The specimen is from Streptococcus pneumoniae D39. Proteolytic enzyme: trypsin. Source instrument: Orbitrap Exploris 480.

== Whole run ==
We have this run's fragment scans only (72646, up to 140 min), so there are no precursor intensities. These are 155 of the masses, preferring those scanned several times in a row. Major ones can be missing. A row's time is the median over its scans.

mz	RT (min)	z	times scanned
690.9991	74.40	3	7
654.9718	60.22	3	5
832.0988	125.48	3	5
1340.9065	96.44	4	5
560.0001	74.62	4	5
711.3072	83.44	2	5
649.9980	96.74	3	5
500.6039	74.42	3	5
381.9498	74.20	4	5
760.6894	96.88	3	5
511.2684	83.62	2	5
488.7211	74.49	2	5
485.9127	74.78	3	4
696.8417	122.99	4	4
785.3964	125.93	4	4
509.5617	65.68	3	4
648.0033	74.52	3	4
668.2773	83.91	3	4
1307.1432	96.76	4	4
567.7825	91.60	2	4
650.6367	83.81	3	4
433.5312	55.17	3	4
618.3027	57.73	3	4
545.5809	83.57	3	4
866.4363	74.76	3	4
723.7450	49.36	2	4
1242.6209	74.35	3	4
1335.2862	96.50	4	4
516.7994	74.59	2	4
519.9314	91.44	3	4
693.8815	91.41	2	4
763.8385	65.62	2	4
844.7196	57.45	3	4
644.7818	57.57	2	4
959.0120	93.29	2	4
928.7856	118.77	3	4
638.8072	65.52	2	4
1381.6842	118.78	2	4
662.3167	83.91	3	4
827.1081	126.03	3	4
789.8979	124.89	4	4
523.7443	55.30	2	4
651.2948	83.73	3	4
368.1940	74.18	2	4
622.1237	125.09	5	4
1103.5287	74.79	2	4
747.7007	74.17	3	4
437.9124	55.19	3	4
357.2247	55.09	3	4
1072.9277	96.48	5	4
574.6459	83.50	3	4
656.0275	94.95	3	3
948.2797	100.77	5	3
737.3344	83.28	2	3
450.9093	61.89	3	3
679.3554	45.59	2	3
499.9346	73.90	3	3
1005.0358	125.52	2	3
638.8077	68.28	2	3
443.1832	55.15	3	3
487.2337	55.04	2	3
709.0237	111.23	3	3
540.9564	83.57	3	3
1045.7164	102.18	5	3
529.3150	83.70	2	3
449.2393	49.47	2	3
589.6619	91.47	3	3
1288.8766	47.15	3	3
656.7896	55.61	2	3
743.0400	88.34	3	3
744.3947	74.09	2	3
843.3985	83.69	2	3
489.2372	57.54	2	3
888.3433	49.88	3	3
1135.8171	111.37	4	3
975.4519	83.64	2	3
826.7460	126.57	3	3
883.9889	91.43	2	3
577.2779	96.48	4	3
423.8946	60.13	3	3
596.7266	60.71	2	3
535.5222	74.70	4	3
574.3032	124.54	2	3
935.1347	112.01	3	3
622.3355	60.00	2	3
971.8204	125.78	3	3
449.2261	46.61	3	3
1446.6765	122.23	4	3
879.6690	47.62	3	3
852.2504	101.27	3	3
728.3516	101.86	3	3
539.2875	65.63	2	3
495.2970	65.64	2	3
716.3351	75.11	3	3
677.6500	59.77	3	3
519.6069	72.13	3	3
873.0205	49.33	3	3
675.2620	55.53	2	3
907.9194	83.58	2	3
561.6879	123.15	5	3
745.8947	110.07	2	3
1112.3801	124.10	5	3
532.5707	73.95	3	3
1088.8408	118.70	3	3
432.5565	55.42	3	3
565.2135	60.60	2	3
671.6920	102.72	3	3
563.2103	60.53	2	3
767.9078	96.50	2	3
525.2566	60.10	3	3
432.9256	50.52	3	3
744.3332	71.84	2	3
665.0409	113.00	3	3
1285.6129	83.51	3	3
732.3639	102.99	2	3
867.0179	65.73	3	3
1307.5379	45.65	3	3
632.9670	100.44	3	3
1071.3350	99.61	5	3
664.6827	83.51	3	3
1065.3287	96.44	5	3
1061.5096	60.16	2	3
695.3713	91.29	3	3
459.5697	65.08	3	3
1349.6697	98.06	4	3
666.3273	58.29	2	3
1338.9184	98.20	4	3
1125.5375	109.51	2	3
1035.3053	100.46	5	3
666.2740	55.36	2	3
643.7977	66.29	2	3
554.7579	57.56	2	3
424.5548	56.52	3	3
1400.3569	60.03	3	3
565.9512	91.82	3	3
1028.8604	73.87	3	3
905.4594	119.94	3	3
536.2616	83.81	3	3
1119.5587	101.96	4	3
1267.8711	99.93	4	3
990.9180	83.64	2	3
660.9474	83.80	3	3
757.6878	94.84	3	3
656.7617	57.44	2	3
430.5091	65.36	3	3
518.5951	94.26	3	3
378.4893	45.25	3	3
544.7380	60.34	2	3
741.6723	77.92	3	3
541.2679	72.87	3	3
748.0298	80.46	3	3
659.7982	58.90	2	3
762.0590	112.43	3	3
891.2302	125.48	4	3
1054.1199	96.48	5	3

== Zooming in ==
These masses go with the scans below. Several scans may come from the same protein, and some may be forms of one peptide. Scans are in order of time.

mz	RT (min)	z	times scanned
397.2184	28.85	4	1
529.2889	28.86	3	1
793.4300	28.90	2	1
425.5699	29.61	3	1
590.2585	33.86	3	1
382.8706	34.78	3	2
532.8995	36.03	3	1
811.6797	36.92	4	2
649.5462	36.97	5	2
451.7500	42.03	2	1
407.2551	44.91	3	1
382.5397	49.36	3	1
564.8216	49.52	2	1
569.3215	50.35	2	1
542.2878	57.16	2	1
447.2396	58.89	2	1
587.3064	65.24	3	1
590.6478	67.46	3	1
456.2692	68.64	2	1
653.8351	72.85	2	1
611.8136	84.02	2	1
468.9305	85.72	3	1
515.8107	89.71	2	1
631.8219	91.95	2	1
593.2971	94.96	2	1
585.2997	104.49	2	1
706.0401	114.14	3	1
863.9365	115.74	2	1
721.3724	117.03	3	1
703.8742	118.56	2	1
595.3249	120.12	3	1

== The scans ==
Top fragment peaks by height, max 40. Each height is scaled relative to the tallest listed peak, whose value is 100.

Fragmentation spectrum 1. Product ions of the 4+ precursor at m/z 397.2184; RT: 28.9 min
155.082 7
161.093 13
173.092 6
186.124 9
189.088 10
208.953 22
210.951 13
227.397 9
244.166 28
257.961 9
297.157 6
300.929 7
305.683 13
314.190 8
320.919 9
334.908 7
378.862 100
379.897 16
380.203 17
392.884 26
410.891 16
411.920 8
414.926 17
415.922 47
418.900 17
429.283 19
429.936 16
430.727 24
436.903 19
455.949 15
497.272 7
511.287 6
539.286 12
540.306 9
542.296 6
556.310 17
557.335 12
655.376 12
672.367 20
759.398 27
Top hit: LKEANVATSDQGKPK
Certainty: 0.99
Other candidates: n/a
Matched peaks:
155.082 7 ?
161.093 13 ?
173.092 6 ?
186.124 9 ?
189.088 10 ?
208.953 22 ?
210.951 13 ?
227.397 9 ?
244.166 28 y2
257.961 9 ?
297.157 6 ?
300.929 7 ?
305.683 13 ?
314.190 8 ?
320.919 9 ?
334.908 7 ?
378.862 100 ?
379.897 16 ?
380.203 17 y7++
392.884 26 ?
410.891 16 ?
411.920 8 ?
414.926 17 ?
415.922 47 ?
418.900 17 ?
429.283 19 y4
429.936 16 ?
430.727 24 y8++
436.903 19 ?
455.949 15 ?
497.272 7 ?
511.287 6 ?
539.286 12 b5-NH3
540.306 9 ?
542.296 6 ?
556.310 17 b5
557.335 12 y5
655.376 12 b6
672.367 20 y6
759.398 27 y7

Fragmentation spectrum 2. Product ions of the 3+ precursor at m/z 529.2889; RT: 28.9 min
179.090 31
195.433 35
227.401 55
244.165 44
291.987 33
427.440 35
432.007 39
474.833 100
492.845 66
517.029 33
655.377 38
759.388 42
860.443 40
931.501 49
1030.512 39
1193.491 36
Same neutral mass as scan 1, in a different charge state and at about the same time. The peaks in common include that scan's b6, y2 and y7.
Top hit: LKEANVATSDQGKPK
Certainty: 0.90
Other candidates: n/a
Matched peaks:
179.090 31 ?
195.433 35 ?
227.401 55 ?
244.165 44 y2
291.987 33 ?
427.440 35 ?
432.007 39 ?
474.833 100 ?
492.845 66 ?
517.029 33 ?
655.377 38 b6
759.388 42 y7
860.443 40 y8
931.501 49 ?
1030.512 39 ?
1193.491 36 ?

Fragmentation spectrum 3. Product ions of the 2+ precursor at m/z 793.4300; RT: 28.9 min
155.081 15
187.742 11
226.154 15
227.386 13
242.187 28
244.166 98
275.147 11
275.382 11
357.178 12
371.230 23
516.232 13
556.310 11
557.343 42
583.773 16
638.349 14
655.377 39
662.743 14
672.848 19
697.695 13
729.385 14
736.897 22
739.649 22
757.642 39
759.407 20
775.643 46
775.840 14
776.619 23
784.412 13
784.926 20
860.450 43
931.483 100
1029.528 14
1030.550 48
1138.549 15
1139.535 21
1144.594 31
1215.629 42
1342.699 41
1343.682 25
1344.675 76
The same neutral mass as scan 2, at another charge and at about the same time. The peaks in common include that scan's b6, y2 and y8.
Top hit: LKEANVATSDQGKPK
Certainty: 0.99
Other candidates: n/a
Matched peaks:
155.081 15 ?
187.742 11 ?
226.154 15 y2-H2O
227.386 13 ?
242.187 28 b2
244.166 98 y2
275.147 11 ?
275.382 11 ?
357.178 12 ?
371.230 23 b3
516.232 13 ?
556.310 11 b5
557.343 42 y5
583.773 16 ?
638.349 14 b6-NH3
655.377 39 b6
662.743 14 ?
672.848 19 y13++
697.695 13 ?
729.385 14 ?
736.897 22 y14++
739.649 22 ?
757.642 39 ?
759.407 20 y7
775.643 46 ?
775.840 14 ?
776.619 23 ?
784.412 13 ?
784.926 20 precursor-NH3++
860.450 43 y8
931.483 100 y9
1029.528 14 b10
1030.550 48 y10
1138.549 15 ?
1139.535 21 ?
1144.594 31 y11
1215.629 42 y12
1342.699 41 b13
1343.682 25 ?
1344.675 76 y13

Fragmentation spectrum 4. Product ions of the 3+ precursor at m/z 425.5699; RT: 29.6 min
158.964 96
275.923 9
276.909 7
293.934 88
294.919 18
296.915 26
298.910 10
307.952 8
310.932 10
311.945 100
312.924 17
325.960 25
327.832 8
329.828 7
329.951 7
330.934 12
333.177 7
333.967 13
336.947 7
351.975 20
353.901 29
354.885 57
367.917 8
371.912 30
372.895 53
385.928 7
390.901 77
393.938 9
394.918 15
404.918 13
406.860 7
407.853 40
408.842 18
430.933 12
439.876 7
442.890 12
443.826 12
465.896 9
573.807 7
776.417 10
Top hit: KAAEVDSLKGEK
Certainty: 0.90
Other candidates: n/a
Matched peaks:
158.964 96 ?
275.923 9 ?
276.909 7 ?
293.934 88 ?
294.919 18 ?
296.915 26 ?
298.910 10 ?
307.952 8 ?
310.932 10 ?
311.945 100 ?
312.924 17 ?
325.960 25 ?
327.832 8 ?
329.828 7 ?
329.951 7 ?
330.934 12 ?
333.177 7 y3
333.967 13 ?
336.947 7 ?
351.975 20 ?
353.901 29 ?
354.885 57 ?
367.917 8 ?
371.912 30 ?
372.895 53 ?
385.928 7 ?
390.901 77 ?
393.938 9 ?
394.918 15 ?
404.918 13 ?
406.860 7 ?
407.853 40 ?
408.842 18 ?
430.933 12 ?
439.876 7 ?
442.890 12 ?
443.826 12 ?
465.896 9 ?
573.807 7 y11++
776.417 10 y7

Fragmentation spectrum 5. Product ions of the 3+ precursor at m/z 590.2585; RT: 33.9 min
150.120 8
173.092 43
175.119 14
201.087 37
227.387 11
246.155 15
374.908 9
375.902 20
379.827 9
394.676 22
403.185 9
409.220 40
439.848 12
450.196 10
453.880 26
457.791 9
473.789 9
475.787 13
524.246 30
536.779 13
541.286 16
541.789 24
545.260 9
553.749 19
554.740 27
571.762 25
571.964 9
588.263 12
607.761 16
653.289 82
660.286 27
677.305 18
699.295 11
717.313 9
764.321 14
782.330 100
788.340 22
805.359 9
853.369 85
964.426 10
Top hit: AEKTDDQQAEEDYAR
Certainty: 0.99
Other candidates: n/a
Matched peaks:
150.120 8 ?
173.092 43 a2
175.119 14 y1
201.087 37 b2
227.387 11 ?
246.155 15 y2
374.908 9 ?
375.902 20 ?
379.827 9 ?
394.676 22 b7++
403.185 9 ?
409.220 40 y3
439.848 12 ?
450.196 10 b8-NH3++
453.880 26 ?
457.791 9 ?
473.789 9 ?
475.787 13 ?
524.246 30 y4
536.779 13 ?
541.286 16 ?
541.789 24 ?
545.260 9 b5
553.749 19 ?
554.740 27 ?
571.762 25 ?
571.964 9 ?
588.263 12 ?
607.761 16 ?
653.289 82 y5
660.286 27 b6
677.305 18 ?
699.295 11 ?
717.313 9 ?
764.321 14 y6-H2O
782.330 100 y6
788.340 22 b7
805.359 9 ?
853.369 85 y7
964.426 10 ?

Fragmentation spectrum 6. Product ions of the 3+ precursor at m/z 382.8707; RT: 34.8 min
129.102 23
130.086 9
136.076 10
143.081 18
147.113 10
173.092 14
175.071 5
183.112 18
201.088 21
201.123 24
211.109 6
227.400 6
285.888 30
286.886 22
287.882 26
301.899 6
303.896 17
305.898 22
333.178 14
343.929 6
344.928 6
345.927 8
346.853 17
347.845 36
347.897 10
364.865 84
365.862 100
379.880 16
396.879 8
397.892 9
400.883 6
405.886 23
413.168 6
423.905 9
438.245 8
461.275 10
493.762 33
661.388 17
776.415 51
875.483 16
Top hit: AAEVDSLKGEK
Certainty: 0.99
Other candidates: n/a
Matched peaks:
129.102 23 y1-H2O
130.086 9 y1-NH3
136.076 10 ?
143.081 18 b2
147.113 10 y1
173.092 14 ?
175.071 5 ?
183.112 18 ?
201.088 21 ?
201.123 24 ?
211.109 6 ?
227.400 6 ?
285.888 30 ?
286.886 22 ?
287.882 26 ?
301.899 6 ?
303.896 17 ?
305.898 22 ?
333.178 14 y3
343.929 6 ?
344.928 6 ?
345.927 8 ?
346.853 17 ?
347.845 36 ?
347.897 10 ?
364.865 84 ?
365.862 100 ?
379.880 16 ?
396.879 8 ?
397.892 9 ?
400.883 6 ?
405.886 23 ?
413.168 6 ?
423.905 9 ?
438.245 8 y8++
461.275 10 y4
493.762 33 y9-H2O++
661.388 17 y6
776.415 51 y7
875.483 16 y8

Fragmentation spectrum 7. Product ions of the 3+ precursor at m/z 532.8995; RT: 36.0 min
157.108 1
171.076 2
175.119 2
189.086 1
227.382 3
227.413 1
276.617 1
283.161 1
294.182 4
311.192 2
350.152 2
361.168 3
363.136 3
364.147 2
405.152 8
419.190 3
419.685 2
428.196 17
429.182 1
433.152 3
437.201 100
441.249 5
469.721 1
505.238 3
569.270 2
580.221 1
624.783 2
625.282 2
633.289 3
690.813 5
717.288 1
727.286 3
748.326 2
Top hit: TDDQQAEEDYARR
Certainty: 0.90
Other candidates: n/a
Matched peaks:
157.108 1 y1-H2O
171.076 2 ?
175.119 2 y1
189.086 1 a2
227.382 3 ?
227.413 1 ?
276.617 1 ?
283.161 1 y4++
294.182 4 ?
311.192 2 ?
350.152 2 ?
361.168 3 ?
363.136 3 ?
364.147 2 ?
405.152 8 ?
419.190 3 ?
419.685 2 ?
428.196 17 ?
429.182 1 ?
433.152 3 ?
437.201 100 ?
441.249 5 ?
469.721 1 y7++
505.238 3 y8++
569.270 2 y9++
580.221 1 ?
624.783 2 y10-NH3++
625.282 2 y10-NH3++ 13C
633.289 3 y10++
690.813 5 y11++
717.288 1 ?
727.286 3 ?
748.326 2 y12++

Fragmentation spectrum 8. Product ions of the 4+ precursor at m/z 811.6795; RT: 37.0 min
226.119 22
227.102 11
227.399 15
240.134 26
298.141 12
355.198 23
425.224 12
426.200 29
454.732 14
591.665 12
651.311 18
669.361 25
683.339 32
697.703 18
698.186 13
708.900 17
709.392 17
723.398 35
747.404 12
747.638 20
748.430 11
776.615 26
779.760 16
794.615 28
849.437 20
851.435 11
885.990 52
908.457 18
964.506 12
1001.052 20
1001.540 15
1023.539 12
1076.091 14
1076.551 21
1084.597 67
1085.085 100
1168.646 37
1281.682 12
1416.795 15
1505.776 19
Top hit: EKPAEQPQPAPATQPEKPAPKPEKPAEQPK
Certainty: 0.90
Other candidates: n/a
Matched peaks:
226.119 22 internal-QP
227.102 11 internal-PE
227.399 15 ?
240.134 26 b2-H2O
298.141 12 internal-PAE
355.198 23 b3
425.224 12 ?
426.200 29 internal-PAEQ
454.732 14 b8++
591.665 12 ?
651.311 18 internal-PAEQPQ
669.361 25 y6
683.339 32 b6
697.703 18 ?
698.186 13 ?
708.900 17 y13++
709.392 17 ?
723.398 35 y20+++
747.404 12 y28++++
747.638 20 ?
748.430 11 ?
776.615 26 ?
779.760 16 ?
794.615 28 ?
849.437 20 ?
851.435 11 ?
885.990 52 y16++
908.457 18 b8
964.506 12 ?
1001.052 20 ?
1001.540 15 ?
1023.539 12 y9
1076.091 14 y20-NH3++
1076.551 21 b10
1084.597 67 y20++
1085.085 100 ?
1168.646 37 y22++
1281.682 12 ?
1416.795 15 y13
1505.776 19 ?

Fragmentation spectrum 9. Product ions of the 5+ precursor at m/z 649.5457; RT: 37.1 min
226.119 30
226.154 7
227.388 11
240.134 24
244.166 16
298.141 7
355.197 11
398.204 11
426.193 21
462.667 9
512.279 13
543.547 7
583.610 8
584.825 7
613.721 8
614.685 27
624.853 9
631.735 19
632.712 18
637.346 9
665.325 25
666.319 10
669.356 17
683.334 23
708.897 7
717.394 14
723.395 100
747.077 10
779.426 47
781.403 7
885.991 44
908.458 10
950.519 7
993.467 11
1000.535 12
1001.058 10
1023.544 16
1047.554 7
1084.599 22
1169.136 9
Same neutral mass as scan 8, in a different charge state and at about the same time. Recurring here: scan 8's b6, b8, y6, y9, y13++, y16++, y20++ and y20+++.
Top hit: EKPAEQPQPAPATQPEKPAPKPEKPAEQPK
Certainty: 0.90
Other candidates: n/a
Matched peaks:
226.119 30 internal-QP
226.154 7 y2-H2O
227.388 11 ?
240.134 24 b2-H2O
244.166 16 y2
298.141 7 internal-PAE
355.197 11 b3
398.204 11 internal-PATQ
426.193 21 ?
462.667 9 ?
512.279 13 y9++
543.547 7 ?
583.610 8 ?
584.825 7 ?
613.721 8 ?
614.685 27 ?
624.853 9 y11++
631.735 19 ?
632.712 18 ?
637.346 9 ?
665.325 25 b6-H2O
666.319 10 b6-NH3
669.356 17 y6
683.334 23 b6
708.897 7 y13++
717.394 14 ?
723.395 100 y20+++
747.077 10 y21+++
779.426 47 y22+++
781.403 7 ?
885.991 44 y16++
908.458 10 b8
950.519 7 ?
993.467 11 ?
1000.535 12 y18++
1001.058 10 ?
1023.544 16 y9
1047.554 7 ?
1084.599 22 y20++
1169.136 9 ?

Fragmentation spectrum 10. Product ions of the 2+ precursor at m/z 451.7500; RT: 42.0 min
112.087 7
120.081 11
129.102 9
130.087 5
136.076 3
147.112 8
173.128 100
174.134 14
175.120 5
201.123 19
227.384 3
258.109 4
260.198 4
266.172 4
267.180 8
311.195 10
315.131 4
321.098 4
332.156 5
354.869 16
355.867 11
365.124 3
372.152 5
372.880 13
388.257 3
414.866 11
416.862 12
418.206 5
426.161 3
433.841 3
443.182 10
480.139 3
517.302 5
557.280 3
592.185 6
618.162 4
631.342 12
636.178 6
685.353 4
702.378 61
Top hit: SLANEQIK
Certainty: 0.95
Other candidates: n/a
Matched peaks:
112.087 7 ?
120.081 11 ?
129.102 9 y1-H2O
130.087 5 y1-NH3
136.076 3 ?
147.112 8 y1
173.128 100 a2
174.134 14 a2 13C
175.120 5 ?
201.123 19 b2
227.384 3 ?
258.109 4 internal-EQ
260.198 4 y2
266.172 4 ?
267.180 8 ?
311.195 10 ?
315.131 4 internal-ANE
321.098 4 ?
332.156 5 ?
354.869 16 ?
355.867 11 ?
365.124 3 ?
372.152 5 internal-NEQ
372.880 13 ?
388.257 3 y3
414.866 11 ?
416.862 12 ?
418.206 5 ?
426.161 3 ?
433.841 3 ?
443.182 10 ?
480.139 3 ?
517.302 5 y4
557.280 3 ?
592.185 6 ?
618.162 4 ?
631.342 12 y5
636.178 6 ?
685.353 4 y6-NH3
702.378 61 y6

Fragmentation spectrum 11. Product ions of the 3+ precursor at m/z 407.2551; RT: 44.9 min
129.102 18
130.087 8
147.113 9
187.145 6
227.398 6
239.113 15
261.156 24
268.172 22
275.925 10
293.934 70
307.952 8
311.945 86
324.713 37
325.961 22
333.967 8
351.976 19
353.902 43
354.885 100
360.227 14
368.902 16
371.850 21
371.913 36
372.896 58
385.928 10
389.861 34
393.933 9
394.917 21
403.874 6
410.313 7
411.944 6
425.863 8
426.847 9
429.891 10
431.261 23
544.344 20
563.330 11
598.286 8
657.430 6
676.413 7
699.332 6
Top hit: THKPVILAVNK
Certainty: 0.99
Other candidates: n/a
Matched peaks:
129.102 18 y1-H2O
130.087 8 y1-NH3
147.113 9 y1
187.145 6 ?
227.398 6 ?
239.113 15 b2
261.156 24 y2
268.172 22 ?
275.925 10 ?
293.934 70 ?
307.952 8 ?
311.945 86 ?
324.713 37 ?
325.961 22 ?
333.967 8 ?
351.976 19 ?
353.902 43 ?
354.885 100 ?
360.227 14 y3
368.902 16 ?
371.850 21 ?
371.913 36 ?
372.896 58 ?
385.928 10 ?
389.861 34 ?
393.933 9 ?
394.917 21 ?
403.874 6 ?
410.313 7 ?
411.944 6 ?
425.863 8 ?
426.847 9 ?
429.891 10 ?
431.261 23 y4
544.344 20 y5
563.330 11 b5
598.286 8 ?
657.430 6 y6
676.413 7 b6
699.332 6 ?

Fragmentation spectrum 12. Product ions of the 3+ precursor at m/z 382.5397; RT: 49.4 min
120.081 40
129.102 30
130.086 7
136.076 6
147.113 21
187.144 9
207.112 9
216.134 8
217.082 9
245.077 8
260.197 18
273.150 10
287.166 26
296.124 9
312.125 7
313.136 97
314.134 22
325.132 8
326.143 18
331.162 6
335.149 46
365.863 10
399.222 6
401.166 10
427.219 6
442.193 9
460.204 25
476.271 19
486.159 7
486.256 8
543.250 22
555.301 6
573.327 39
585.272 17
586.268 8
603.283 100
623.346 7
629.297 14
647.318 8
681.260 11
Top hit: SKDELPSEIK
Certainty: 0.99
Other candidates: n/a
Matched peaks:
120.081 40 ?
129.102 30 y1-H2O
130.086 7 y1-NH3
136.076 6 ?
147.113 21 y1
187.144 9 ?
207.112 9 ?
216.134 8 b2
217.082 9 ?
245.077 8 ?
260.197 18 y2
273.150 10 ?
287.166 26 y5++
296.124 9 ?
312.125 7 ?
313.136 97 ?
314.134 22 b3-NH3
325.132 8 ?
326.143 18 ?
331.162 6 b3
335.149 46 ?
365.863 10 ?
399.222 6 y7-H2O++
401.166 10 ?
427.219 6 internal-ELPS
442.193 9 b4-H2O
460.204 25 b4
476.271 19 y4
486.159 7 ?
486.256 8 internal-KDEL
543.250 22 ?
555.301 6 ?
573.327 39 y5
585.272 17 ?
586.268 8 ?
603.283 100 ?
623.346 7 ?
629.297 14 ?
647.318 8 ?
681.260 11 ?

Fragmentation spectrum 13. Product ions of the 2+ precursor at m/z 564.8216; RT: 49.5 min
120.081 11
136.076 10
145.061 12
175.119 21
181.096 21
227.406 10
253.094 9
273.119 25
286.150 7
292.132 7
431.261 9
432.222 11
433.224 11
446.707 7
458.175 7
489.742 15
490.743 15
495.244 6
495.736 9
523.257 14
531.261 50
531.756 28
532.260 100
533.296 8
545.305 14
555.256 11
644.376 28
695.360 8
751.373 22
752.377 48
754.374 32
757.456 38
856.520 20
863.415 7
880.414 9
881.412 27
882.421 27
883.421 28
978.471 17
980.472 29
Top hit: SGQVLVNGQVK
Certainty: 0.99
Other candidates: n/a
Matched peaks:
120.081 11 ?
136.076 10 ?
145.061 12 b2
175.119 21 ?
181.096 21 ?
227.406 10 ?
253.094 9 ?
273.119 25 b3
286.150 7 ?
292.132 7 ?
431.261 9 y4
432.222 11 ?
433.224 11 ?
446.707 7 ?
458.175 7 ?
489.742 15 ?
490.743 15 ?
495.244 6 ?
495.736 9 ?
523.257 14 ?
531.261 50 ?
531.756 28 ?
532.260 100 ?
533.296 8 ?
545.305 14 y5
555.256 11 ?
644.376 28 y6
695.360 8 ?
751.373 22 ?
752.377 48 ?
754.374 32 ?
757.456 38 y7
856.520 20 y8
863.415 7 ?
880.414 9 ?
881.412 27 ?
882.421 27 ?
883.421 28 ?
978.471 17 ?
980.472 29 ?

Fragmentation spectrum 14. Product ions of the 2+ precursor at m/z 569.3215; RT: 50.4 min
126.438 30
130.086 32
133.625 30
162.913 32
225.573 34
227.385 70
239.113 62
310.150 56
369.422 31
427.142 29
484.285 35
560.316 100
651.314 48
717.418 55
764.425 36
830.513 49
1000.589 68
Top hit: HTQNVALNIK
Certainty: 0.90
Other candidates: n/a
Matched peaks:
126.438 30 ?
130.086 32 y1-NH3
133.625 30 ?
162.913 32 ?
225.573 34 ?
227.385 70 ?
239.113 62 b2
310.150 56 ?
369.422 31 ?
427.142 29 ?
484.285 35 ?
560.316 100 precursor-H2O++
651.314 48 b6
717.418 55 ?
764.425 36 ?
830.513 49 ?
1000.589 68 y9

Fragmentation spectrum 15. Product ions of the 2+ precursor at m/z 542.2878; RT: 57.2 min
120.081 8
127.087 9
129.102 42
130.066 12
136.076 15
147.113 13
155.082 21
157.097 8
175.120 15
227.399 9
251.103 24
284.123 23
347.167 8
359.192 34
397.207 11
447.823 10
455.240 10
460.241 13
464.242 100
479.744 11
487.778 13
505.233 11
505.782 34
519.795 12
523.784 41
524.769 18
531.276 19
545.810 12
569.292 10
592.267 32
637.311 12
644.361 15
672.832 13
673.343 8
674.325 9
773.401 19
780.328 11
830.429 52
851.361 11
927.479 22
Top hit: GVPGELATPDK
Certainty: 0.99
Other candidates: n/a
Matched peaks:
120.081 8 ?
127.087 9 internal-PG-CO
129.102 42 a2
130.066 12 ?
136.076 15 ?
147.113 13 y1
155.082 21 internal-PG
157.097 8 b2
175.120 15 ?
227.399 9 ?
251.103 24 ?
284.123 23 internal-PGE
347.167 8 ?
359.192 34 y3
397.207 11 internal-PGEL
447.823 10 ?
455.240 10 y9-H2O++
460.241 13 y4
464.242 100 y9++
479.744 11 ?
487.778 13 ?
505.233 11 ?
505.782 34 ?
519.795 12 ?
523.784 41 ?
524.769 18 ?
531.276 19 y5
545.810 12 ?
569.292 10 internal-PGELAT
592.267 32 ?
637.311 12 ?
644.361 15 y6
672.832 13 ?
673.343 8 ?
674.325 9 ?
773.401 19 y7
780.328 11 ?
830.429 52 y8
851.361 11 ?
927.479 22 y9

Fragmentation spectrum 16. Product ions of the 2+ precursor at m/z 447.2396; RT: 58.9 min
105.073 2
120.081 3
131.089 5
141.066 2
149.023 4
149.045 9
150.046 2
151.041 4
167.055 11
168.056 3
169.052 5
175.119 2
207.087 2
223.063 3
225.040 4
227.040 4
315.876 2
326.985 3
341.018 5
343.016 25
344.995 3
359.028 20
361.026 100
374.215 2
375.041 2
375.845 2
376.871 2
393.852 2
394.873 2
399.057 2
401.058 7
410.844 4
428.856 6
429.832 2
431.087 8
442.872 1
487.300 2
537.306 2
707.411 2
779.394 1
Top hit: ADGINYIK
Certainty: 0.90
Other candidates: n/a
Matched peaks:
105.073 2 ?
120.081 3 ?
131.089 5 ?
141.066 2 ?
149.023 4 ?
149.045 9 ?
150.046 2 ?
151.041 4 ?
167.055 11 ?
168.056 3 ?
169.052 5 ?
175.119 2 ?
207.087 2 ?
223.063 3 ?
225.040 4 ?
227.040 4 ?
315.876 2 ?
326.985 3 ?
341.018 5 ?
343.016 25 ?
344.995 3 ?
359.028 20 ?
361.026 100 ?
374.215 2 ?
375.041 2 ?
375.845 2 ?
376.871 2 ?
393.852 2 ?
394.873 2 ?
399.057 2 ?
401.058 7 ?
410.844 4 ?
428.856 6 ?
429.832 2 ?
431.087 8 ?
442.872 1 ?
487.300 2 ?
537.306 2 y4
707.411 2 y6
779.394 1 ?

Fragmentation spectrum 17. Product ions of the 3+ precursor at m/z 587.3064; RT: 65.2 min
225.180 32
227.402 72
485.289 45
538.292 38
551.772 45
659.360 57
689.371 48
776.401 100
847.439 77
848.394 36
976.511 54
Top hit: EAELELVKEEAKESR
Certainty: 0.85
Other candidates: n/a
Matched peaks:
225.180 32 ?
227.402 72 ?
485.289 45 ?
538.292 38 y9++
551.772 45 ?
659.360 57 y11++
689.371 48 ?
776.401 100 ?
847.439 77 ?
848.394 36 y7
976.511 54 y8

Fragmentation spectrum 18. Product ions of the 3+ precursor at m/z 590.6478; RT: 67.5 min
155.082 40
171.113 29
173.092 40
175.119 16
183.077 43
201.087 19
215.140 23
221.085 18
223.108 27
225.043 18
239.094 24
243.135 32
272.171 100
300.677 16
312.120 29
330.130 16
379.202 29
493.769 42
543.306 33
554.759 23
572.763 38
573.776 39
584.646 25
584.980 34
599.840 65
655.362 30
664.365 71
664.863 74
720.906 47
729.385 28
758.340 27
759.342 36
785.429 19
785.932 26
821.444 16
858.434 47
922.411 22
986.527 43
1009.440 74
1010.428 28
Top hit: EAELELVKEEAKEPR
Certainty: 0.99
Other candidates: n/a
Matched peaks:
155.082 40 ?
171.113 29 ?
173.092 40 a2
175.119 16 y1
183.077 43 b2-H2O
201.087 19 b2
215.140 23 internal-EL-CO
221.085 18 ?
223.108 27 ?
225.043 18 ?
239.094 24 ?
243.135 32 internal-EL
272.171 100 y2
300.677 16 y5++
312.120 29 b3-H2O
330.130 16 b3
379.202 29 ?
493.769 42 y8++
543.306 33 y9++
554.759 23 ?
572.763 38 ?
573.776 39 ?
584.646 25 precursor-H2O+++
584.980 34 precursor-H2O+++ 13C
599.840 65 y10++
655.362 30 y11-H2O++
664.365 71 y11++
664.863 74 y11++ 13C
720.906 47 y12++
729.385 28 y6
758.340 27 ?
759.342 36 ?
785.429 19 y13++
785.932 26 y13++ 13C
821.444 16 ?
858.434 47 y7
922.411 22 ?
986.527 43 y8
1009.440 74 ?
1010.428 28 ?

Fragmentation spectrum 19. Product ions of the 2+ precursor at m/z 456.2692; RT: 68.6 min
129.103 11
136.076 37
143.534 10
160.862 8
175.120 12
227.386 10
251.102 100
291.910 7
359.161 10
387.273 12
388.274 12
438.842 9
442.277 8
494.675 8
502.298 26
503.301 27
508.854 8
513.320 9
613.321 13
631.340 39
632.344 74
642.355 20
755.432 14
Top hit: GVIEAPIGR
Certainty: 0.99
Other candidates: n/a
Matched peaks:
129.103 11 a2
136.076 37 ?
143.534 10 ?
160.862 8 ?
175.120 12 y1
227.386 10 ?
251.102 100 ?
291.910 7 ?
359.161 10 ?
387.273 12 ?
388.274 12 ?
438.842 9 ?
442.277 8 y4
494.675 8 ?
502.298 26 ?
503.301 27 ?
508.854 8 ?
513.320 9 y5
613.321 13 ?
631.340 39 ?
632.344 74 ?
642.355 20 y6
755.432 14 y7

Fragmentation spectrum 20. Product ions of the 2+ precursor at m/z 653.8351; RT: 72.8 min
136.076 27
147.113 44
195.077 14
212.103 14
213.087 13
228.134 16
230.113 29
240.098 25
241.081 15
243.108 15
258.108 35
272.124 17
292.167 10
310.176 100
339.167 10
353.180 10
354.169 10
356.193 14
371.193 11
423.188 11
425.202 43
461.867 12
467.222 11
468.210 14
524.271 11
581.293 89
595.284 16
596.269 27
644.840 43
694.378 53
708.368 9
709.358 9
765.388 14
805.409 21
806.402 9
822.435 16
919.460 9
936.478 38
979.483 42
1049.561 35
Top hit: QELNQLGVDYK
Certainty: 0.99
Other candidates: n/a
Matched peaks:
136.076 27 imm Y
147.113 44 y1
195.077 14 ?
212.103 14 ?
213.087 13 ?
228.134 16 internal-LN
230.113 29 a2
240.098 25 b2-H2O
241.081 15 b2-NH3
243.108 15 internal-NQ
258.108 35 b2
272.124 17 internal-GVD
292.167 10 y2-H2O
310.176 100 y2
339.167 10 ?
353.180 10 b3-H2O
354.169 10 b3-NH3
356.193 14 internal-LNQ
371.193 11 b3
423.188 11 ?
425.202 43 y3
461.867 12 ?
467.222 11 b4-H2O
468.210 14 b4-NH3
524.271 11 y4
581.293 89 y5
595.284 16 b5-H2O
596.269 27 b5-NH3
644.840 43 ?
694.378 53 y6
708.368 9 b6-H2O
709.358 9 b6-NH3
765.388 14 b7-H2O
805.409 21 y7-NH3
806.402 9 ?
822.435 16 y7
919.460 9 y8-NH3
936.478 38 y8
979.483 42 b9-H2O
1049.561 35 y9

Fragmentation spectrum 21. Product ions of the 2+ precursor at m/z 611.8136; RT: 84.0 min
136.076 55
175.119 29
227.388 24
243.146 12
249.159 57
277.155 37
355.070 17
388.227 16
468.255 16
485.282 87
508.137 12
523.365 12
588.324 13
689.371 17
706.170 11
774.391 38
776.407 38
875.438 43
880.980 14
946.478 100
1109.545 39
Top hit: IYATGEWLNR
Certainty: 0.99
Other candidates: n/a
Matched peaks:
136.076 55 imm Y
175.119 29 y1
227.388 24 ?
243.146 12 ?
249.159 57 a2
277.155 37 b2
355.070 17 ?
388.227 16 ?
468.255 16 ?
485.282 87 ?
508.137 12 ?
523.365 12 ?
588.324 13 y4
689.371 17 ?
706.170 11 ?
774.391 38 y6
776.407 38 ?
875.438 43 y7
880.980 14 ?
946.478 100 y8
1109.545 39 y9

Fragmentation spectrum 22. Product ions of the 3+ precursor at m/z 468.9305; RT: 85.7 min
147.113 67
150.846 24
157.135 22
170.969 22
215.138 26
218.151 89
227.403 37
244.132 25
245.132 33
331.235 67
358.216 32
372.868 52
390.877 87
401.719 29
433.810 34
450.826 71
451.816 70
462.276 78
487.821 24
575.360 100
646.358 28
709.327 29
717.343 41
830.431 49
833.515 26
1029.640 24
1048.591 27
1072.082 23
Top hit: IDKDTSGLLMIAK
Certainty: 0.99
Other candidates: n/a
Matched peaks:
147.113 67 y1
150.846 24 ?
157.135 22 ?
170.969 22 ?
215.138 26 ?
218.151 89 y2
227.403 37 ?
244.132 25 internal-DK
245.132 33 internal-LM
331.235 67 y3
358.216 32 internal-LLM
372.868 52 ?
390.877 87 ?
401.719 29 ?
433.810 34 ?
450.826 71 ?
451.816 70 ?
462.276 78 y4
487.821 24 ?
575.360 100 y5
646.358 28 y12++
709.327 29 ?
717.343 41 b7
830.431 49 b8
833.515 26 ?
1029.640 24 ?
1048.591 27 ?
1072.082 23 ?

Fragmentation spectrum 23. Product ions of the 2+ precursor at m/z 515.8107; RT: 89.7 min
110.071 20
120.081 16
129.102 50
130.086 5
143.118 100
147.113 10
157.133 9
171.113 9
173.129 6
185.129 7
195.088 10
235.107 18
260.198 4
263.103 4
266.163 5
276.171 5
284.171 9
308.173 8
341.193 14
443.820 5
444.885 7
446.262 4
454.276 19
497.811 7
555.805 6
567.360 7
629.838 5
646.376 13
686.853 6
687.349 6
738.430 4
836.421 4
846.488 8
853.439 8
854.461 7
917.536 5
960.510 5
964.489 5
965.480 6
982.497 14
Top hit: LATVSLADIK
Certainty: 0.99
Other candidates: n/a
Matched peaks:
110.071 20 ?
120.081 16 ?
129.102 50 y1-H2O
130.086 5 y1-NH3
143.118 100 ?
147.113 10 y1
157.133 9 a2
171.113 9 ?
173.129 6 ?
185.129 7 b2
195.088 10 ?
235.107 18 ?
260.198 4 y2
263.103 4 ?
266.163 5 ?
276.171 5 ?
284.171 9 ?
308.173 8 ?
341.193 14 ?
443.820 5 ?
444.885 7 ?
446.262 4 y4
454.276 19 ?
497.811 7 ?
555.805 6 ?
567.360 7 b6-H2O
629.838 5 ?
646.376 13 y6
686.853 6 ?
687.349 6 ?
738.430 4 ?
836.421 4 ?
846.488 8 y8
853.439 8 ?
854.461 7 ?
917.536 5 y9
960.510 5 ?
964.489 5 ?
965.480 6 ?
982.497 14 ?

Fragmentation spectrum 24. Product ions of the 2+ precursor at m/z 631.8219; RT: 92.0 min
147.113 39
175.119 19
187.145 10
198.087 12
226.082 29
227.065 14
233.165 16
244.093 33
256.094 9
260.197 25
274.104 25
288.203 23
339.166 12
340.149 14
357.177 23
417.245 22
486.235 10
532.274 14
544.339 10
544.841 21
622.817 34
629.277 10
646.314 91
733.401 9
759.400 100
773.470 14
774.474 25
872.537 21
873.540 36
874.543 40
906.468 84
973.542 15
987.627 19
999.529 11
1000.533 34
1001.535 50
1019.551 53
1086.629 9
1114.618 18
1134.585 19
Top hit: QDLFINDEIR
Certainty: 0.99
Other candidates: n/a
Matched peaks:
147.113 39 ?
175.119 19 y1
187.145 10 ?
198.087 12 ?
226.082 29 b2-H2O
227.065 14 b2-NH3
233.165 16 ?
244.093 33 b2
256.094 9 ?
260.197 25 ?
274.104 25 ?
288.203 23 y2
339.166 12 b3-H2O
340.149 14 b3-NH3
357.177 23 b3
417.245 22 y3
486.235 10 b4-H2O
532.274 14 y4
544.339 10 ?
544.841 21 ?
622.817 34 precursor-H2O++
629.277 10 ?
646.314 91 y5
733.401 9 ?
759.400 100 y6
773.470 14 ?
774.474 25 ?
872.537 21 ?
873.540 36 ?
874.543 40 ?
906.468 84 y7
973.542 15 ?
987.627 19 ?
999.529 11 ?
1000.533 34 ?
1001.535 50 y8-H2O
1019.551 53 y8
1086.629 9 ?
1114.618 18 ?
1134.585 19 y9

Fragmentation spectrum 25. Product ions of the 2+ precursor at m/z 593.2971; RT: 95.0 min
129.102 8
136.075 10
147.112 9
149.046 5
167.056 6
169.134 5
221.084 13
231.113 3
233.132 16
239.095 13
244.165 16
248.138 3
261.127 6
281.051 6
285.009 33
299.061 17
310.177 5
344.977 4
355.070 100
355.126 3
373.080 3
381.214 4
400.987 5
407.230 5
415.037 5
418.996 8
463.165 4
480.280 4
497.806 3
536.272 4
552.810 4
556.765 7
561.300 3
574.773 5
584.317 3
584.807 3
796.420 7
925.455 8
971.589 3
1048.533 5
Top hit: M[Oxidation]LEFIEYPK
Certainty: 0.99
Other candidates: n/a
Matched peaks:
129.102 8 y1-H2O
136.075 10 imm Y
147.112 9 y1
149.046 5 ?
167.056 6 ?
169.134 5 ?
221.084 13 ?
231.113 3 ?
233.132 16 a2
239.095 13 ?
244.165 16 y2
248.138 3 ?
261.127 6 b2
281.051 6 ?
285.009 33 ?
299.061 17 ?
310.177 5 ?
344.977 4 ?
355.070 100 ?
355.126 3 ?
373.080 3 ?
381.214 4 ?
400.987 5 ?
407.230 5 y3
415.037 5 ?
418.996 8 ?
463.165 4 ?
480.280 4 ?
497.806 3 ?
536.272 4 y4
552.810 4 ?
556.765 7 ?
561.300 3 precursor-CH4SO++
574.773 5 ?
584.317 3 ?
584.807 3 ?
796.420 7 y6
925.455 8 y7
971.589 3 ?
1048.533 5 ?

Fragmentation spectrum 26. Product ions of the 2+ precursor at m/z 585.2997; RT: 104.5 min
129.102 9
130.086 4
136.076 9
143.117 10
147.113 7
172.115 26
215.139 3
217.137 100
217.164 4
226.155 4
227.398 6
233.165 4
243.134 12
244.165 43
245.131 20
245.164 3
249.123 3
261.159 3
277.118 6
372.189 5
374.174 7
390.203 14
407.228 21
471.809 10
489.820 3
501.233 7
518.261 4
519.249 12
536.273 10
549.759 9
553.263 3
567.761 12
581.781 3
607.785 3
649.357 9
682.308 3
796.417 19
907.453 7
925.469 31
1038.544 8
Relative to scan 25, this peptide measures about 15.99 Da lighter. Recurring here: that scan's y1, y2, y3, y4, y6 and y7. Shifted by that mass: scan 25's b2 to 245.13.
Top hit: MLEFIEYPK
Certainty: 0.99
Other candidates: n/a
Matched peaks:
129.102 9 y1-H2O
130.086 4 y1-NH3
136.076 9 imm Y
143.117 10 ?
147.113 7 y1
172.115 26 ?
215.139 3 internal-LE-CO
217.137 100 a2
217.164 4 ?
226.155 4 y2-H2O
227.398 6 ?
233.165 4 internal-FI-CO
243.134 12 internal-LE
244.165 43 y2
245.131 20 b2
245.164 3 ?
249.123 3 internal-EF-CO
261.159 3 internal-FI
277.118 6 internal-EF
372.189 5 ?
374.174 7 b3
390.203 14 y3-NH3
407.228 21 y3
471.809 10 ?
489.820 3 ?
501.233 7 ?
518.261 4 y4-H2O
519.249 12 y4-NH3
536.273 10 y4
549.759 9 ?
553.263 3 internal-FIEY
567.761 12 ?
581.781 3 ?
607.785 3 ?
649.357 9 y5
682.308 3 ?
796.417 19 y6
907.453 7 y7-H2O
925.469 31 y7
1038.544 8 y8

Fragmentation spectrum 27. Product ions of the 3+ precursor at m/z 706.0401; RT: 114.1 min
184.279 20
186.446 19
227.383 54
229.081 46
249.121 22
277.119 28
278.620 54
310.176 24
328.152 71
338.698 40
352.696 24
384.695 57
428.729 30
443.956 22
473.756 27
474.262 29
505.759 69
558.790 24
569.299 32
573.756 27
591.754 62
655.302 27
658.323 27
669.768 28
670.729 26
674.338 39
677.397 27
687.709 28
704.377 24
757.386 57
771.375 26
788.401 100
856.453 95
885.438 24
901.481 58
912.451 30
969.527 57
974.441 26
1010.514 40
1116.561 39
Top hit: AIDRSDVVLM[Oxidation]VINAEEGIR
Certainty: 0.99
Other candidates: n/a
Matched peaks:
184.279 20 ?
186.446 19 ?
227.383 54 ?
229.081 46 ?
249.121 22 ?
277.119 28 ?
278.620 54 ?
310.176 24 ?
328.152 71 ?
338.698 40 ?
352.696 24 ?
384.695 57 ?
428.729 30 b8++
443.956 22 ?
473.756 27 ?
474.262 29 y4
505.759 69 ?
558.790 24 b10++
569.299 32 ?
573.756 27 ?
591.754 62 ?
655.302 27 ?
658.323 27 b6
669.768 28 ?
670.729 26 ?
674.338 39 y6
677.397 27 ?
687.709 28 ?
704.377 24 ?
757.386 57 b7
771.375 26 y7-NH3
788.401 100 y7
856.453 95 b8
885.438 24 ?
901.481 58 y8
912.451 30 ?
969.527 57 b9
974.441 26 ?
1010.514 40 ?
1116.561 39 b10

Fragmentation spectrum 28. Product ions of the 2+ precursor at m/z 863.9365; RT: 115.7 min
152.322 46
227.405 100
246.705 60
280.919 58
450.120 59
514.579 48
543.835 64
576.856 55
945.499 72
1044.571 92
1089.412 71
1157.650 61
Top hit: FGDYSLVELQLETGR
Certainty: 0.60
Other candidates: n/a
Matched peaks:
152.322 46 ?
227.405 100 ?
246.705 60 ?
280.919 58 ?
450.120 59 ?
514.579 48 ?
543.835 64 ?
576.856 55 ?
945.499 72 y8
1044.571 92 y9
1089.412 71 ?
1157.650 61 y10

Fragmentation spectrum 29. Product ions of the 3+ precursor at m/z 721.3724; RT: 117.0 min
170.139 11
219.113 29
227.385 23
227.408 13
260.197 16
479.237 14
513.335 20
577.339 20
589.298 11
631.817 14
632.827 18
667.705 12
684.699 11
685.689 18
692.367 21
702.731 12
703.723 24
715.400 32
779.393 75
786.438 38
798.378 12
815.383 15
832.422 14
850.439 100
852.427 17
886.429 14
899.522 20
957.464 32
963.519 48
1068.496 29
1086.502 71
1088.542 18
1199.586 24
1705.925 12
Top hit: VGSLSNQEAAELLASDGM[Oxidation]LLK
Certainty: 0.99
Other candidates: n/a
Matched peaks:
170.139 11 ?
219.113 29 ?
227.385 23 ?
227.408 13 ?
260.197 16 y2
479.237 14 ?
513.335 20 ?
577.339 20 y5
589.298 11 ?
631.817 14 ?
632.827 18 ?
667.705 12 ?
684.699 11 ?
685.689 18 ?
692.367 21 y6
702.731 12 ?
703.723 24 ?
715.400 32 y7-CH4SO
779.393 75 y7
786.438 38 y8-CH4SO
798.378 12 ?
815.383 15 b8
832.422 14 y8-H2O
850.439 100 y8
852.427 17 ?
886.429 14 b9
899.522 20 y9-CH4SO
957.464 32 b10
963.519 48 y9
1068.496 29 b11-H2O
1086.502 71 b11
1088.542 18 ?
1199.586 24 b12
1705.925 12 ?

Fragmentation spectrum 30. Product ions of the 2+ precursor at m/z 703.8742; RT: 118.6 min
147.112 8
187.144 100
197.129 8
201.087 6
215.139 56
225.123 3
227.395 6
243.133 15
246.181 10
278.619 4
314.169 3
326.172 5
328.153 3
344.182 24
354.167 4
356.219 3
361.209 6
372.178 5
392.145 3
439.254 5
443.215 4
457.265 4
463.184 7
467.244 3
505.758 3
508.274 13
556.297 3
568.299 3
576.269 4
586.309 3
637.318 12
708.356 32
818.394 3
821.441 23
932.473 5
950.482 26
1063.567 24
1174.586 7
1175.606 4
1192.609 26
Top hit: TLELEIAEFDVK
Certainty: 0.90
Other candidates: TLEIEIAEFDVK (prob. 0.05)
Matched peaks for the first candidate:
147.112 8 y1
187.144 100 a2
197.129 8 b2-H2O
201.087 6 internal-AE
215.139 56 b2
225.123 3 internal-LE-H2O
227.395 6 ?
243.133 15 internal-LE
246.181 10 y2
278.619 4 ?
314.169 3 internal-EIA
326.172 5 b3-H2O
328.153 3 ?
344.182 24 b3
354.167 4 internal-ELE-H2O
356.219 3 internal-LEL
361.209 6 y3
372.178 5 internal-ELE
392.145 3 internal-EFD
439.254 5 b4-H2O
443.215 4 internal-EIAE
457.265 4 b4
463.184 7 internal-AEFD
467.244 3 ?
505.758 3 ?
508.274 13 y4
556.297 3 ?
568.299 3 b5-H2O
576.269 4 ?
586.309 3 b5
637.318 12 y5
708.356 32 y6
818.394 3 ?
821.441 23 y7
932.473 5 y8-H2O
950.482 26 y8
1063.567 24 y9
1174.586 7 ?
1175.606 4 ?
1192.609 26 y10

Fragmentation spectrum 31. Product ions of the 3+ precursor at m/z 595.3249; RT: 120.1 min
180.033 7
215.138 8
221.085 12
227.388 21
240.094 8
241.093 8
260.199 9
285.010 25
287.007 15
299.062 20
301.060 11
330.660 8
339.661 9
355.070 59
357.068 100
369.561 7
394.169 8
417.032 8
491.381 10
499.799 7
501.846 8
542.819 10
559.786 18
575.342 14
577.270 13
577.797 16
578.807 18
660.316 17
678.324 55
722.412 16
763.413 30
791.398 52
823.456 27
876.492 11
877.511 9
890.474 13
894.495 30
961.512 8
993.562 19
Top hit: RYQETIVATFSDILK
Certainty: 0.99
Other candidates: n/a
Matched peaks:
180.033 7 ?
215.138 8 internal-TI
221.085 12 ?
227.388 21 ?
240.094 8 ?
241.093 8 ?
260.199 9 y2
285.010 25 ?
287.007 15 ?
299.062 20 ?
301.060 11 ?
330.660 8 b5-H2O++
339.661 9 b5++
355.070 59 ?
357.068 100 ?
369.561 7 ?
394.169 8 ?
417.032 8 ?
491.381 10 ?
499.799 7 ?
501.846 8 ?
542.819 10 ?
559.786 18 ?
575.342 14 y5
577.270 13 b4
577.797 16 ?
578.807 18 ?
660.316 17 b5-H2O
678.324 55 b5
722.412 16 y6
763.413 30 a6
791.398 52 b6
823.456 27 y7
876.492 11 y8-H2O
877.511 9 ?
890.474 13 b7
894.495 30 y8
961.512 8 b8
993.562 19 y9

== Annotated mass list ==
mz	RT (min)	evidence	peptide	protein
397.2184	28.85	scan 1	LKEANVATSDQGKPK	cbpA
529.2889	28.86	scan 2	LKEANVATSDQGKPK	cbpA
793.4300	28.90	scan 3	LKEANVATSDQGKPK	cbpA
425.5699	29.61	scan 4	KAAEVDSLKGEK	prfB
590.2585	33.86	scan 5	AEKTDDQQAEEDYAR	cbpA
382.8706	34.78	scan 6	AAEVDSLKGEK	prfB
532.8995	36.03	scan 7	TDDQQAEEDYARR	cbpA
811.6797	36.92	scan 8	EKPAEQPQPAPATQPEKPAPKPEKPAEQPK	cbpA
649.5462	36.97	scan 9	EKPAEQPQPAPATQPEKPAPKPEKPAEQPK	cbpA
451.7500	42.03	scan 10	SLANEQIK	rluD
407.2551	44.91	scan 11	THKPVILAVNK	der
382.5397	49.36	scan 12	SKDELPSEIK	cbpA
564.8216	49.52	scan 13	SGQVLVNGQVK	rluD
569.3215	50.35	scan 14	HTQNVALNIK	cbpA
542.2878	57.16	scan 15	GVPGELATPDK	cbpA
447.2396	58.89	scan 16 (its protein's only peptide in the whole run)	ADGINYIK	Sugar ABC transporter, permease protein, putative (A0A0H2ZPB8) (rests on one peptide)
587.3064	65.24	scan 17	EAELELVKEEAKESR	cbpA
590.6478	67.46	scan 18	EAELELVKEEAKEPR	cbpA
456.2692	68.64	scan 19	GVIEAPIGR	rluD
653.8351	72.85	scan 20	QELNQLGVDYK	ArsC family protein (A0A0H2ZMR7)
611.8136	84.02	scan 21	IYATGEWLNR	der
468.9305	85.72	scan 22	IDKDTSGLLMIAK	rluD
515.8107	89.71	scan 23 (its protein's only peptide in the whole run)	LATVSLADIK	dnaX (rests on one peptide)
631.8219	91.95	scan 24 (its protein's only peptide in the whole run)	QDLFINDEIR	infC (rests on one peptide)
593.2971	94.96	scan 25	M[Oxidation]LEFIEYPK	ArsC family protein (A0A0H2ZMR7)
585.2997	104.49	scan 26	MLEFIEYPK	ArsC family protein (A0A0H2ZMR7)
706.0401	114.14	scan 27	AIDRSDVVLM[Oxidation]VINAEEGIR	der
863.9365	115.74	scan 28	FGDYSLVELQLETGR (uncertain)	rluD, if the peptide is right
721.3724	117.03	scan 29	VGSLSNQEAAELLASDGM[Oxidation]LLK	ArsC family protein (A0A0H2ZMR7)
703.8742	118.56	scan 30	TLELEIAEFDVK	cbpA
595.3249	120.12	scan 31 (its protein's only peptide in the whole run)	RYQETIVATFSDILK	Chorismate mutase (A0A0H2ZPA2) (rests on one peptide)

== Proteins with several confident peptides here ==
- Scans 1, 2, 3, 5, 7, 8, 9, 12, 14, 15, 17, 18 and 30: 10 peptides of Choline binding protein A (cbpA, A0A0H2ZLS0). These scans cover residues 83-92, 111-120, 173-184, 187-201, 245-259, 265-275, 349-363 and 411-456 of its 701 residues.
- Scans 4 and 6: 2 peptides of Peptide chain release factor 2 (prfB, Q2MGI2). These scans cover residues 300-311 of its 364 residues.
- Scans 10, 13, 19 and 22: 4 peptides of Pseudouridine synthase (rluD, A0A0H2ZLJ4). These scans cover residues 25-43, 131-143 and 177-185 of its 295 residues. Scan 28 may belong here too.
- Scans 11, 21 and 27: 3 peptides of GTPase Der (der, Q04J64). These scans cover residues 42-51, 110-120 and 254-272 of its 436 residues.
- Scans 20, 25, 26 and 29: 3 peptides of ArsC family protein (SPD_1291, A0A0H2ZMR7). These scans cover residues 1-9, 18-28 and 73-93 of its 118 residues.